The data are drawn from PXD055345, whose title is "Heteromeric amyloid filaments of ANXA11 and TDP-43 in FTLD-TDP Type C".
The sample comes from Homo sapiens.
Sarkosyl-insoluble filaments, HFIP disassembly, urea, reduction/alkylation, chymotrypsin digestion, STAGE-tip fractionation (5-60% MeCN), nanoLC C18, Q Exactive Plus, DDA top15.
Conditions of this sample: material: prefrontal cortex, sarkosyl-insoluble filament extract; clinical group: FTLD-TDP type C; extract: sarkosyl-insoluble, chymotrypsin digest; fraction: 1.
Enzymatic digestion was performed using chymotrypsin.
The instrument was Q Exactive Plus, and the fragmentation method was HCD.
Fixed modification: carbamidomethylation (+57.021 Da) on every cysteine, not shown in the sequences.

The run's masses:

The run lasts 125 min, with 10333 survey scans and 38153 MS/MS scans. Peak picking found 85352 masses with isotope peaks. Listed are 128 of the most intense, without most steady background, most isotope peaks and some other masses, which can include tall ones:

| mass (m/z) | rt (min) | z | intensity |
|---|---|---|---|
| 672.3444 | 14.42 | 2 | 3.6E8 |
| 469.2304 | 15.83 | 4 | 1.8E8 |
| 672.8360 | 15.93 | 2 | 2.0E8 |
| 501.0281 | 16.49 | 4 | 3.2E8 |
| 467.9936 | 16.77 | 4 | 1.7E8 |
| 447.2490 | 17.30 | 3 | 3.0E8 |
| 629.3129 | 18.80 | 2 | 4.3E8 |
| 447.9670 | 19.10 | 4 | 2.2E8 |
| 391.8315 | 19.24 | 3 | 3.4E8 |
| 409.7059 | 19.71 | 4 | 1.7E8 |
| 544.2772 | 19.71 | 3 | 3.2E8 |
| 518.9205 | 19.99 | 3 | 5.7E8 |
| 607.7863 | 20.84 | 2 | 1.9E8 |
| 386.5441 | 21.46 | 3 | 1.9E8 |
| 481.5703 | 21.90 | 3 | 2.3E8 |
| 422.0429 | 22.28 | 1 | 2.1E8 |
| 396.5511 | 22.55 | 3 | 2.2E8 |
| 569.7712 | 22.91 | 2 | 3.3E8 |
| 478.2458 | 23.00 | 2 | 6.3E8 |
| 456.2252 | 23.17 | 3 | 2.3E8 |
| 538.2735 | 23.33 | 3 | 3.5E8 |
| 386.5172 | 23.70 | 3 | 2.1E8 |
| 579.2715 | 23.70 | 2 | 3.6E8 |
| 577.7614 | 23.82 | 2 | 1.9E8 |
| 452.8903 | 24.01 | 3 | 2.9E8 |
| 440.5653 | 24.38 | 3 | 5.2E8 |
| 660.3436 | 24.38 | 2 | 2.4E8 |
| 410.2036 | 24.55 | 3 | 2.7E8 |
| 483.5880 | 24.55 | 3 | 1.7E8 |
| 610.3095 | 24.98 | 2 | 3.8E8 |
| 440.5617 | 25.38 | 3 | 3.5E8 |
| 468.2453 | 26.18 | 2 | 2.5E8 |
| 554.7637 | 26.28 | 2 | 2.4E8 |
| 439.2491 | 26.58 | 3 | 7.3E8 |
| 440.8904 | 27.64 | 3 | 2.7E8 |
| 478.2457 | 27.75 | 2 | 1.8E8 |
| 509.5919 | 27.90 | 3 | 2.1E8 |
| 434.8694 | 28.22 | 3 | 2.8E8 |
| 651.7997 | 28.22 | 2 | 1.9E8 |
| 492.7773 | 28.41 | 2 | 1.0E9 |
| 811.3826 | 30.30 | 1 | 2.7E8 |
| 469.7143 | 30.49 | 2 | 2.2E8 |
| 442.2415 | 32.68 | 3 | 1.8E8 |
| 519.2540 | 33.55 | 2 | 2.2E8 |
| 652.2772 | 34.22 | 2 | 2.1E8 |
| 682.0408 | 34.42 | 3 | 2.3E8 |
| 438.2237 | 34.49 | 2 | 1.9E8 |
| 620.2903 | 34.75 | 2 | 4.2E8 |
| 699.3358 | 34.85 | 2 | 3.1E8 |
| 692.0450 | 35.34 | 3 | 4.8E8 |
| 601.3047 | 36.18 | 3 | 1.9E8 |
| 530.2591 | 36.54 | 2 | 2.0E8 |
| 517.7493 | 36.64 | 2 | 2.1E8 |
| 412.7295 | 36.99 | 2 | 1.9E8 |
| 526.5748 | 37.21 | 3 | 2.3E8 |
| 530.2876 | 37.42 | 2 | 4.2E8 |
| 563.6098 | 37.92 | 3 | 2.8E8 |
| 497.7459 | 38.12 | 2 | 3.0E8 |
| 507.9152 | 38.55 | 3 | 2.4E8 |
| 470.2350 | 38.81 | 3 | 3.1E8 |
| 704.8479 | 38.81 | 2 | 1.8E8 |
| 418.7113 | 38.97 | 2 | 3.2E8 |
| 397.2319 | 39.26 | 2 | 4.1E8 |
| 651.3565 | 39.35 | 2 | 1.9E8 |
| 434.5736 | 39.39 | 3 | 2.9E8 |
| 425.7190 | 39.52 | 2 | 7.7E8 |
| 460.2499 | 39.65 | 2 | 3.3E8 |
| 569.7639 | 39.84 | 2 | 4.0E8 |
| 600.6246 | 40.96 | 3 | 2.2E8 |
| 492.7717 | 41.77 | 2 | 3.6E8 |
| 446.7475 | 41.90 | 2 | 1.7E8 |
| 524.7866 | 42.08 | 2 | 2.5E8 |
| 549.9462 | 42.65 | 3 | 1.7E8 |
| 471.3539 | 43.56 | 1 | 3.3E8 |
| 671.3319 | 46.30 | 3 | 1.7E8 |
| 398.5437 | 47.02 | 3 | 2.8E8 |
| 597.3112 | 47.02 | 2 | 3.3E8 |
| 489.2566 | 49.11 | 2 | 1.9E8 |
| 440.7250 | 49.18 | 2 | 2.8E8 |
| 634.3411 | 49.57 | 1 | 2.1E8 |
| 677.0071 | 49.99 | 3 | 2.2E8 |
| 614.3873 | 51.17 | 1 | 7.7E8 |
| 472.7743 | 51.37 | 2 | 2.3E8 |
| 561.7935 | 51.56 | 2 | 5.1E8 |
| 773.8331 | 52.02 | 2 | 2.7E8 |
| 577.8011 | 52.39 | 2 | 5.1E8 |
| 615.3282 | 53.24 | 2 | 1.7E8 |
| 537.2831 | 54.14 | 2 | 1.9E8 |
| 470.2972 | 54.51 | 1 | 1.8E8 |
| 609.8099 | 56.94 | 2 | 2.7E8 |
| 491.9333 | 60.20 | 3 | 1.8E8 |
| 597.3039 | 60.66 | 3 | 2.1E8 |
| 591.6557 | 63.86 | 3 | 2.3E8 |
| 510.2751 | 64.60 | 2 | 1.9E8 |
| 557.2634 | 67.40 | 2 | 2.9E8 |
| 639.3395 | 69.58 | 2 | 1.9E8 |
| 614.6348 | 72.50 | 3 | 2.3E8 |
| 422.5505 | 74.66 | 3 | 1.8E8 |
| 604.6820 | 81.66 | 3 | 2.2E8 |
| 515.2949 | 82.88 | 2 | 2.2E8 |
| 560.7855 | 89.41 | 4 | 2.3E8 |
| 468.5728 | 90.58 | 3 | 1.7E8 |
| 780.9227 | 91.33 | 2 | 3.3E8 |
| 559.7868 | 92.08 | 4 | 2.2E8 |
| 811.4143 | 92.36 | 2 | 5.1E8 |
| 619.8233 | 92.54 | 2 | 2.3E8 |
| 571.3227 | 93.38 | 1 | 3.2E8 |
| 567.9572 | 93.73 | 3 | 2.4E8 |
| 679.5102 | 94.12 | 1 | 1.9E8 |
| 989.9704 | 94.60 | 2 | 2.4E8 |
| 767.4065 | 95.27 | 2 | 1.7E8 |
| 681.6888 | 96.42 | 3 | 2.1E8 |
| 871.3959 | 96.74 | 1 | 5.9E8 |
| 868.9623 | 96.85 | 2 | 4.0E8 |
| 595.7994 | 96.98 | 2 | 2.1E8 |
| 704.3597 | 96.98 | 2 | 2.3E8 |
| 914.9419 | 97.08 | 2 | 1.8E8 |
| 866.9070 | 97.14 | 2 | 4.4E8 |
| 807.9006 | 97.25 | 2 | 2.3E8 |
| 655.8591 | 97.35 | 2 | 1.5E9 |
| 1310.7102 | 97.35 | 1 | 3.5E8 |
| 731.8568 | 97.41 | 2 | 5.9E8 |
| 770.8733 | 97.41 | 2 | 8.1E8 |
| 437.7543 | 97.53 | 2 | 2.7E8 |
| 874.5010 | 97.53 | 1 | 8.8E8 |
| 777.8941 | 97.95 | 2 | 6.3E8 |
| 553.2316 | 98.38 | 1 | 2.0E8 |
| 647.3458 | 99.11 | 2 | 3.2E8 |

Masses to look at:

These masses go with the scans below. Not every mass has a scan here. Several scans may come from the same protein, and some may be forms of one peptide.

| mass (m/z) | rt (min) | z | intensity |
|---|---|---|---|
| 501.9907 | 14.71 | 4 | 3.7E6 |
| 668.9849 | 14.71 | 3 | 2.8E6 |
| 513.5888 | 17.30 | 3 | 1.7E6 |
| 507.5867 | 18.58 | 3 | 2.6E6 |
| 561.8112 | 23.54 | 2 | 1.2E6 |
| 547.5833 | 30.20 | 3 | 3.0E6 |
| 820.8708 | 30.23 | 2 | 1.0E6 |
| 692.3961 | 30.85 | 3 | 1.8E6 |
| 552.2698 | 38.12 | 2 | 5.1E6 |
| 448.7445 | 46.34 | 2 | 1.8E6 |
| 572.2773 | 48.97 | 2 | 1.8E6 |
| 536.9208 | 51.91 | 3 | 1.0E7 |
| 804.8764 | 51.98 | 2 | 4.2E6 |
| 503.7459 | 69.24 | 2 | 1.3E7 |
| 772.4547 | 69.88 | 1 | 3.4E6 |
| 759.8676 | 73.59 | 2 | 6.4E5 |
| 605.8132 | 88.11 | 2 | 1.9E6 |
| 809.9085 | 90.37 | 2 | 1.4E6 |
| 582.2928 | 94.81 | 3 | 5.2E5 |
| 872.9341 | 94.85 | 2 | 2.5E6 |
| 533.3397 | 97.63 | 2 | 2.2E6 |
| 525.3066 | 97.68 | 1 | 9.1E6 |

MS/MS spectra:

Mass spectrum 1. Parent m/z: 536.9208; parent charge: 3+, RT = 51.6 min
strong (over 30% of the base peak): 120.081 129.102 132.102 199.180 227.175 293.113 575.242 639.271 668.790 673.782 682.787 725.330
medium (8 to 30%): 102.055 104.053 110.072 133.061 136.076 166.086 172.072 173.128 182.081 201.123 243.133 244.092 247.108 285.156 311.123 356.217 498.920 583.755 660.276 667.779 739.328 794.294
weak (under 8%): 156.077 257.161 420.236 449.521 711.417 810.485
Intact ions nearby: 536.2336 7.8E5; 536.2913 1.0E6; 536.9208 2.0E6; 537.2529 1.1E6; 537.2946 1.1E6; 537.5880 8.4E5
Fragment assignments:
  102.055 imm E
  104.053 imm M
  132.102 y1+
  227.175 y2-H2O+
  575.242 b9++
  639.271 b10++
  673.782 b11-H2O++
  682.787 b11++
  739.328 b12++
Sequence: RSMMQDREDQSIL
Probability correct: 0.90
Protein: Myosin-9 (MYH9, P35579)

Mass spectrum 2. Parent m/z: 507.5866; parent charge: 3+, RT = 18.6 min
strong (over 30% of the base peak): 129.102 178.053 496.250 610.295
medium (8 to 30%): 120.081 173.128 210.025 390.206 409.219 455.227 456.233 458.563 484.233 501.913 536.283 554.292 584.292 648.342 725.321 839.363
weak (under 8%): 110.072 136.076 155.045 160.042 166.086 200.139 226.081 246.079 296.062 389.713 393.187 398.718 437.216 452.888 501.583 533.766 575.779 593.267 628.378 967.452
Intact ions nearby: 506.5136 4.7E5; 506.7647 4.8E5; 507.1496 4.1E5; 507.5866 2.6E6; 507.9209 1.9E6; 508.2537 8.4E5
Fragment assignments:
  120.081 imm F
  155.045 b2+
  166.086 y1+
  200.139 int(AK)
  226.081 b3+
  389.713 b8-H2O++
  390.206 b8-NH3++
  398.718 b8++
  409.219 y3+
  437.216 b5-H2O+
  455.227 b5+
  456.233 b9++
  484.233 y8++
  496.250 y4+
  501.583 parent-H2O+++
  501.913 parent-NH3+++
  533.766 y9++
  536.283 b6-H2O+
  554.292 b6+
  575.779 y10-NH3++
  584.292 y10++
  593.267 y5-NH3+
  610.295 y5+
  648.342 y11++
  725.321 y6+
  839.363 y7+
  967.452 y8+
Sequence: GN(-17.03)AKTVKNDNSSRF
Probability correct: 0.70
Lower-ranked matches: other (prob. 0.30)
Protein: Myosin-9 (MYH9, P35579) (or a close relative), if the peptide is right

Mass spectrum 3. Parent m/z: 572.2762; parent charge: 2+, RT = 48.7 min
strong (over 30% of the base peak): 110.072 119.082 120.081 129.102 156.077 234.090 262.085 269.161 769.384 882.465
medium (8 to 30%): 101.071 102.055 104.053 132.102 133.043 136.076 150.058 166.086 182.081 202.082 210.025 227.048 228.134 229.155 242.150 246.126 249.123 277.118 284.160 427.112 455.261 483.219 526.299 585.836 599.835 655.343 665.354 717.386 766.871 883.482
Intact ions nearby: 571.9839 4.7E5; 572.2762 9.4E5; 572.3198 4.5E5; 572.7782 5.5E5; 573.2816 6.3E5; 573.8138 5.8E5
Fragment assignments:
  102.055 imm E
  110.072 imm H
  133.043 imm C(cam)
  156.077 y1+
  228.134 int(LN)
  234.090 a2+
  262.085 b2+
  269.161 y2+
  455.261 y4+
  526.299 y5+
  655.343 y6+
  769.384 y7+
  882.465 y8+
Sequence: TCLNEASVLH
Probability correct: 0.99
Protein: Myosin-9 (MYH9, P35579) (or a close relative)

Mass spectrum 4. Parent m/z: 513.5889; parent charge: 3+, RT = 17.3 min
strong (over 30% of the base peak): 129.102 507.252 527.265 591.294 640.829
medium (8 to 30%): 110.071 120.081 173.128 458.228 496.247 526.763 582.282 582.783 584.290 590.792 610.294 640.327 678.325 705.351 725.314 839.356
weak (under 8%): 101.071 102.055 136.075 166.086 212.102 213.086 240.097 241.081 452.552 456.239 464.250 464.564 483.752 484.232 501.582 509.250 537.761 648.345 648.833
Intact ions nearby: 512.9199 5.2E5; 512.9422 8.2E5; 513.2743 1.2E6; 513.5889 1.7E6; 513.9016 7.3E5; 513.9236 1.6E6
Fragment assignments:
  120.081 imm F
  166.086 y1+
  456.239 b9-H2O++
  484.232 y8++
  496.247 y4+
  584.290 y10++
  610.294 y5+
  648.345 y11++
  678.325 b13-H2O++
  725.314 y6+
  839.356 y7+
Sequence: GN(+0.98)AKTVKNDNSSRF
Probability correct: 0.95
Protein: Myosin-9 (MYH9, P35579) (or a close relative)

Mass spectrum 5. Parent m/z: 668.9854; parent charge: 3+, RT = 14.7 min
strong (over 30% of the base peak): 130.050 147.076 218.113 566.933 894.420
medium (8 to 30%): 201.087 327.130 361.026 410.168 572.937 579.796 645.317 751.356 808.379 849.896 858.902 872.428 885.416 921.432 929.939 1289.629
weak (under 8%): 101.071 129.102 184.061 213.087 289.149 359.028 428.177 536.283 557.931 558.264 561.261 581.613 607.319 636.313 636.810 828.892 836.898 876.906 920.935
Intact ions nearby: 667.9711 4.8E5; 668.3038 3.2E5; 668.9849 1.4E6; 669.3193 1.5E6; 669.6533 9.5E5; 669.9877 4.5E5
Fragment assignments:
  101.071 imm Q
  129.102 b2++
  130.050 y1-NH3+
  147.076 y1+
  201.087 y2-NH3+
  213.087 int(PD)
  218.113 y2+
  289.149 y3+
  327.130 int(PDN)
  428.177 int(PDNT)
  536.283 b9++
  579.796 b10++
  636.313 b11-H2O++
  636.810 b11-NH3++
  645.317 b11++
  751.356 b13++
  808.379 b14++
  849.896 b15-H2O++
  858.902 b15++
  885.416 b16-H2O++
  894.420 b16++
  920.935 b17-H2O++
  921.432 b17-NH3++
  929.939 b17++
  1289.629 b11+
Sequence: KKERNTDQASMPDNTAAQ
Probability correct: 0.99
Protein: Myosin-9 (MYH9, P35579) (or a close relative)

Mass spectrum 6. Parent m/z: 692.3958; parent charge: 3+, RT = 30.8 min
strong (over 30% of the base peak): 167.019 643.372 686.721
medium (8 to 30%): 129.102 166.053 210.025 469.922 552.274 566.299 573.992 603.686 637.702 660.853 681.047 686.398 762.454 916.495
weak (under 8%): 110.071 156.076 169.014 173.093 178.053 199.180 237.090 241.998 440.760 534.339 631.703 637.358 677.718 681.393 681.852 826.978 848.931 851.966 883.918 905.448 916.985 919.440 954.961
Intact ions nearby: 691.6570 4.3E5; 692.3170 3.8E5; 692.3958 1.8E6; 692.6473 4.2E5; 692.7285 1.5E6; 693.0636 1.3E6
Fragment assignments:
  199.180 a2+
  534.339 b9++
  552.274 y4+
  573.992 y14+++
  686.398 parent-H2O+++
  686.721 parent-NH3+++
  762.454 b13++
  826.978 b14++
  851.966 y14-NH3++
  916.495 y15-NH3++
Sequence: LLEKSRAIRQAKEERTF
Probability correct: 0.60
Lower-ranked matches: other (prob. 0.40)
Protein: Myosin-9 (MYH9, P35579), if the peptide is right

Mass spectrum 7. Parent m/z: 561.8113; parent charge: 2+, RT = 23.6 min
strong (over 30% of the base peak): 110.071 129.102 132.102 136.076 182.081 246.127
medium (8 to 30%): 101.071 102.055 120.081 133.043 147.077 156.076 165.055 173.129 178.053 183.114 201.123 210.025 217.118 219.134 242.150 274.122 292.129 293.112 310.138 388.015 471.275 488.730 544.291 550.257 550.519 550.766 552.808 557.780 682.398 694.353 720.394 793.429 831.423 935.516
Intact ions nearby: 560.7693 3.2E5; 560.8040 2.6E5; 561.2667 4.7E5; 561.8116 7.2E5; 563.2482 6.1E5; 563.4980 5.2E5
Fragment assignments:
  101.071 imm Q
  102.055 a1+
  136.076 imm Y
  182.081 y1+
  292.129 y2-H2O+
  293.112 y2-NH3+
  310.138 y2+
  471.275 b8++
  552.808 parent-H2O++
  682.398 b6-H2O+
Sequence: ENTKKVIQY
Probability correct: 0.50
Lower-ranked matches: other (prob. 0.50)
Protein: Myosin-9 (MYH9, P35579) (or a close relative), if the peptide is right

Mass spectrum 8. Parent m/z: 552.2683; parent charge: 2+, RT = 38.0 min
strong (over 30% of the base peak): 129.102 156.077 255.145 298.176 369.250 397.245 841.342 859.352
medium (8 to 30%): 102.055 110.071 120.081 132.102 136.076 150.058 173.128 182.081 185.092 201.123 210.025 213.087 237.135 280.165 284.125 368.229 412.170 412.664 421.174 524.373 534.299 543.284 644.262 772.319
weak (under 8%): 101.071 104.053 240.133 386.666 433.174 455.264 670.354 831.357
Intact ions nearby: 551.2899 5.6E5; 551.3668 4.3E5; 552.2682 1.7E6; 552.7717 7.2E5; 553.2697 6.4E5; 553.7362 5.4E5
Fragment assignments:
  101.071 a1+
  102.055 imm E
  132.102 y1+
  386.666 b6++
  421.174 b7-H2O++
  644.262 b5+
  772.319 b6+
  831.357 a7+
  841.342 b7-H2O+
  859.352 b7+
Sequence: QDREDQSIL
Probability correct: 0.85
Lower-ranked matches: other (prob. 0.15)
Protein: Myosin-9 (MYH9, P35579) (or a close relative)

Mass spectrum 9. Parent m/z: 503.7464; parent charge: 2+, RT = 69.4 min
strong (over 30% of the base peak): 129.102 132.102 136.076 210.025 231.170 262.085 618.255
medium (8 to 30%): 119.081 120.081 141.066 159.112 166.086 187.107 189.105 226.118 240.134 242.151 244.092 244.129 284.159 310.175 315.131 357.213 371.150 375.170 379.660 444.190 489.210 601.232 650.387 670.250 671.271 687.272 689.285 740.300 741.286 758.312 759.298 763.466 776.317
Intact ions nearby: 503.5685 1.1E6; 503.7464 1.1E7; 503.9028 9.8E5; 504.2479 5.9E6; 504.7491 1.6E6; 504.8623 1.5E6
Fragment assignments:
  132.102 y1+
  159.112 int(SV-CO)
  187.107 int(SV)
  231.170 y2+
  244.092 int(NE)
  262.085 b2+
  315.131 int(NEA)
  375.170 b3+
  489.210 b4+
  601.232 b5-NH3+
  618.255 b5+
  689.285 b6+
  758.312 b7-H2O+
  759.298 b7-NH3+
  776.317 b7+
Sequence: TCLNEASVL
Probability correct: 0.99
Protein: Myosin-9 (MYH9, P35579) (or a close relative)

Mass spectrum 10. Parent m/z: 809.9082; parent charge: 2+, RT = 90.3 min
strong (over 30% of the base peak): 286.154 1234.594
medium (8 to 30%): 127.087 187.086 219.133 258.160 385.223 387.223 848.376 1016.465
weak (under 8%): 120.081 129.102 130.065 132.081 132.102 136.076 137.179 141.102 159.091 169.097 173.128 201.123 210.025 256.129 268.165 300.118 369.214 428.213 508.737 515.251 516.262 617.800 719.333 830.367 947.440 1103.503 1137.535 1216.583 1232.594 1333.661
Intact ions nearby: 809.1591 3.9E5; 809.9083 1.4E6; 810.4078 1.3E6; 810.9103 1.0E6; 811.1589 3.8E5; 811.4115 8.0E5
Fragment assignments:
  120.081 imm F
  132.102 y1+
  141.102 int(PA-CO)
  159.091 imm W
  169.097 int(PA)
  201.123 y2-H2O+
  219.133 y2+
  256.129 int(PAS)
  258.160 a2+
  286.154 b2+
  300.118 int(PSD)
  369.214 y4-H2O+
  385.223 b3+
  387.223 y4+
  428.213 int(PSDK)
  516.262 y5+
  617.800 y12++
  1137.535 y11+
  1216.583 y12-H2O+
  1232.594 b11+
  1234.594 y12+
  1333.661 y13+
Sequence: VWVPSDKSGFEPASL
Probability correct: 0.99
Protein: Myosin-9 (MYH9, P35579)

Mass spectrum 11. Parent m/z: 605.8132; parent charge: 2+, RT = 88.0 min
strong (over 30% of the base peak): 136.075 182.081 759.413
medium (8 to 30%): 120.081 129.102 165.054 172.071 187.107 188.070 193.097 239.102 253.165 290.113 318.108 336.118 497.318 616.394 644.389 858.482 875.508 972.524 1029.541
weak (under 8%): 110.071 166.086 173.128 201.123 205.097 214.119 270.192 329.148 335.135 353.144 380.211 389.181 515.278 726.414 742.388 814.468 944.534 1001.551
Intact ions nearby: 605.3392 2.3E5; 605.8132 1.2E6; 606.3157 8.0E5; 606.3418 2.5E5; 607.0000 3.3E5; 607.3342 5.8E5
Fragment assignments:
  120.081 imm F
  136.075 imm Y
  172.071 int(NG)
  182.081 y1+
  214.119 int(VN)
  239.102 y2+
  253.165 b2-NH3+
  270.192 b2+
  335.135 y3-H2O+
  336.118 y3-NH3+
  353.144 y3+
  380.211 b6++
  497.318 b4+
  515.278 b9++
  616.394 a5+
  644.389 b5+
  742.388 b6-NH3+
  759.413 b6+
  858.482 b7+
  944.534 a8+
  972.524 b8+
  1001.551 a9+
  1029.541 b9+
Sequence: IRINFDVNGY
Probability correct: 0.99
Protein: Myosin-9 (MYH9, P35579)

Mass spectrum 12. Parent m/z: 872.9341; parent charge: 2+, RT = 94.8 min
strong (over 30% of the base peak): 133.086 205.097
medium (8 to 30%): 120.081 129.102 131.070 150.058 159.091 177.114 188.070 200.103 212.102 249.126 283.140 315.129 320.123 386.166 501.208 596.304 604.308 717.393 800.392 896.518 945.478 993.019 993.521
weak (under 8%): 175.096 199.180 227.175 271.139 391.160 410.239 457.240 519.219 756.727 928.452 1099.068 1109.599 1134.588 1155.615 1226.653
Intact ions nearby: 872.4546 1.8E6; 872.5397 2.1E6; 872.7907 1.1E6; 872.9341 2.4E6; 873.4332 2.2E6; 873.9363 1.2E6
Fragment assignments:
  120.081 imm F
  159.091 imm W
  205.097 y1+
  271.139 int(AQA)
  315.129 int(QAD)
  320.123 y2+
  386.166 int(AQAD)
  391.160 y3+
  410.239 int(PLAQ)
  457.240 b4+
  501.208 y4-H2O+
  519.219 y4+
  596.304 int(PLAQAD)
  604.308 b5+
  717.393 b6+
  800.392 y7+
  928.452 b8-NH3+
  945.478 b8+
  1155.615 b10+
  1226.653 b11+
Sequence: VDKNFINNPLAQADW
Probability correct: 0.99
Protein: Myosin-9 (MYH9, P35579)

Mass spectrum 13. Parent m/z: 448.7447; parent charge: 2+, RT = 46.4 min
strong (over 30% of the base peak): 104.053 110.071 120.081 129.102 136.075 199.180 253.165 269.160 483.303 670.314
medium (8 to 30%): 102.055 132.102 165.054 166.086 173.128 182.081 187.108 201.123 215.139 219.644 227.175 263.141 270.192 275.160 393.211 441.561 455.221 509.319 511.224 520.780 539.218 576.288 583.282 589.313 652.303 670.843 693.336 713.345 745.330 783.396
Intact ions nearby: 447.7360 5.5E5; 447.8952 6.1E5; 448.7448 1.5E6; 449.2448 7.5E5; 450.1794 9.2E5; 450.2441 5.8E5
Fragment assignments:
  102.055 imm E
  110.071 imm H
  132.102 y1+
  199.180 a2+
  227.175 b2+
  269.160 y2+
  455.221 y4+
  583.282 y6+
  652.303 y7-H2O+
  670.314 y7+
  783.396 y8+
Sequence: LLSGAGEHL
Probability correct: 0.99
Protein: Myosin-9 (MYH9, P35579) (or a close relative)

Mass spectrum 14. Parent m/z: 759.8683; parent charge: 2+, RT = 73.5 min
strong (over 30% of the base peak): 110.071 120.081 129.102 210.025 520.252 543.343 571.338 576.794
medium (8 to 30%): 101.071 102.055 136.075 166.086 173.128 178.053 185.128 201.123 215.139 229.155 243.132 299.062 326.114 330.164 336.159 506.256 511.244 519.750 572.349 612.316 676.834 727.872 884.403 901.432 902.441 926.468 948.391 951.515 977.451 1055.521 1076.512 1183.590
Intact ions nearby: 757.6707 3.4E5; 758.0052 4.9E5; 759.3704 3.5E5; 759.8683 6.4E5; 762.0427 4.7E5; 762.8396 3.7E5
Fragment assignments:
  101.071 imm Q
  102.055 imm E
  336.159 y3+
  519.750 b9-NH3++
  543.343 a5+
  571.338 b5+
  727.872 parent-CH4SO++
  884.403 y8-CH4SO+
  926.468 b8+
  948.391 y8+
  1055.521 b9+
  1183.590 b10+
Sequence: RIMGIPEEEQM(+15.99)GL
Probability correct: 0.70
Lower-ranked matches: other (prob. 0.30)
Protein: Myosin-9 (MYH9, P35579), if the peptide is right

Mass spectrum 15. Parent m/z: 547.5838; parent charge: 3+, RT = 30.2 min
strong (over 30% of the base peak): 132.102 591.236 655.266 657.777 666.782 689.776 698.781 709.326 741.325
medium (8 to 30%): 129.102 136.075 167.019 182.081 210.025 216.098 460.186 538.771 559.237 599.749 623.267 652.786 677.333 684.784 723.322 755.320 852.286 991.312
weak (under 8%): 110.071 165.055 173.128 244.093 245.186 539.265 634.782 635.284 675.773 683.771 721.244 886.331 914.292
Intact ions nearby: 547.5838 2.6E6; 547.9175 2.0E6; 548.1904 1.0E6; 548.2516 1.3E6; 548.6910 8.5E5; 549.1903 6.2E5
Compared with scan 1, this peptide measures about 31.99 Da heavier. Shared peaks include that scan's y1+. Moved by the same mass, divided by the ion's charge: that scan's b9++ to 591.236, b10++ to 655.266, b11++ to 698.781, b12++ to 755.320.
Fragment assignments:
  132.102 y1+
  216.098 int(QS)
  244.093 int(QD)
  245.186 y2+
  591.236 b9++
  655.266 b10++
  689.776 b11-H2O++
  698.781 b11++
  755.320 b12++
Sequence: RSM(+15.99)M(+15.99)QDREDQSIL
Probability correct: 0.90
Protein: Myosin-9 (MYH9, P35579)

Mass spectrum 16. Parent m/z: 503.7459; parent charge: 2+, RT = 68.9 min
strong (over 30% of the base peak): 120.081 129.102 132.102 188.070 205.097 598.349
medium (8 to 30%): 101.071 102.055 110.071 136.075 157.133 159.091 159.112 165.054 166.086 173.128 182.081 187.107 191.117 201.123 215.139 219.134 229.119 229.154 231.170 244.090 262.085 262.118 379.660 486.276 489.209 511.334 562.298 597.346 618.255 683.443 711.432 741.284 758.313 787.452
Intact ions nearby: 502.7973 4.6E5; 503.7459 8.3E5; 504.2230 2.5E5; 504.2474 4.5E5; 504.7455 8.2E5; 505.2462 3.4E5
The same precursor as scan 9. Recurring here: scan 9's b2+, b4+, b5+, y1+ and y2+.
Fragment assignments:
  102.055 imm E
  132.102 y1+
  231.170 y2+
  262.085 b2+
  489.209 b4+
  618.255 b5+
  758.313 b7-H2O+
Sequence: TCLNEASVL
Probability correct: 0.99
Protein: Myosin-9 (MYH9, P35579) (or a close relative)

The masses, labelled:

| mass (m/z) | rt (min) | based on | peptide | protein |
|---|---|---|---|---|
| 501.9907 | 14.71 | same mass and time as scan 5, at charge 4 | KKERNTDQASMPDNTAAQ | MYH9 (or a close relative) |
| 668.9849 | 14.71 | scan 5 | KKERNTDQASMPDNTAAQ | MYH9 (or a close relative) |
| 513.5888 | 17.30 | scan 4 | GN(+0.98)AKTVKNDNSSRF | MYH9 (or a close relative) |
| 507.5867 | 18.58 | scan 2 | GN(-17.03)AKTVKNDNSSRF (uncertain) | MYH9 (or a close relative), if the peptide is right |
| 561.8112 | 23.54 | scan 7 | ENTKKVIQY (uncertain) | MYH9 (or a close relative), if the peptide is right |
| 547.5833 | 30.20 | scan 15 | RSM(+15.99)M(+15.99)QDREDQSIL | MYH9 |
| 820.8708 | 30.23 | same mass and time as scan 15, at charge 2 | RSM(+15.99)M(+15.99)QDREDQSIL | MYH9 |
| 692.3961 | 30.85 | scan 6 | LLEKSRAIRQAKEERTF (uncertain) | MYH9, if the peptide is right |
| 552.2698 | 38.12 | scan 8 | QDREDQSIL | MYH9 (or a close relative) |
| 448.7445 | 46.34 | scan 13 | LLSGAGEHL | MYH9 (or a close relative) |
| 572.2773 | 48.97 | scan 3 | TCLNEASVLH | MYH9 (or a close relative) |
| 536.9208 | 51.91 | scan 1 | RSMMQDREDQSIL | MYH9 |
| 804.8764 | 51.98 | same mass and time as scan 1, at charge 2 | RSMMQDREDQSIL | MYH9 |
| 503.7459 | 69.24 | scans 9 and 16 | TCLNEASVL | MYH9 (or a close relative) |
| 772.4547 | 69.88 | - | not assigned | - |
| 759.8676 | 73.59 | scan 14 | RIMGIPEEEQM(+15.99)GL (uncertain) | MYH9, if the peptide is right |
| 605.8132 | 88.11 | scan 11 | IRINFDVNGY | MYH9 |
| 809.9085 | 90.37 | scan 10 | VWVPSDKSGFEPASL | MYH9 |
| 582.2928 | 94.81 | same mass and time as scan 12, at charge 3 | VDKNFINNPLAQADW | MYH9 |
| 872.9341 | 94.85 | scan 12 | VDKNFINNPLAQADW | MYH9 |
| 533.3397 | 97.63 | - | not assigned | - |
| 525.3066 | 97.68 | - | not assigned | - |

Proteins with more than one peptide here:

- Scans 1, 3, 4, 5, 8, 9, 10, 11, 12, 13, 15 and 16: 10 peptides of Myosin-9 (MYH9, P35579). These scans cover residues 12-26, 32-46, 90-99, 159-171, 222-235, 239-248, 280-288 and 355-372 of its 1960 residues. 6 of the peptides could also come from a close relative. Scans 2, 6, 7 and 14 may belong here too.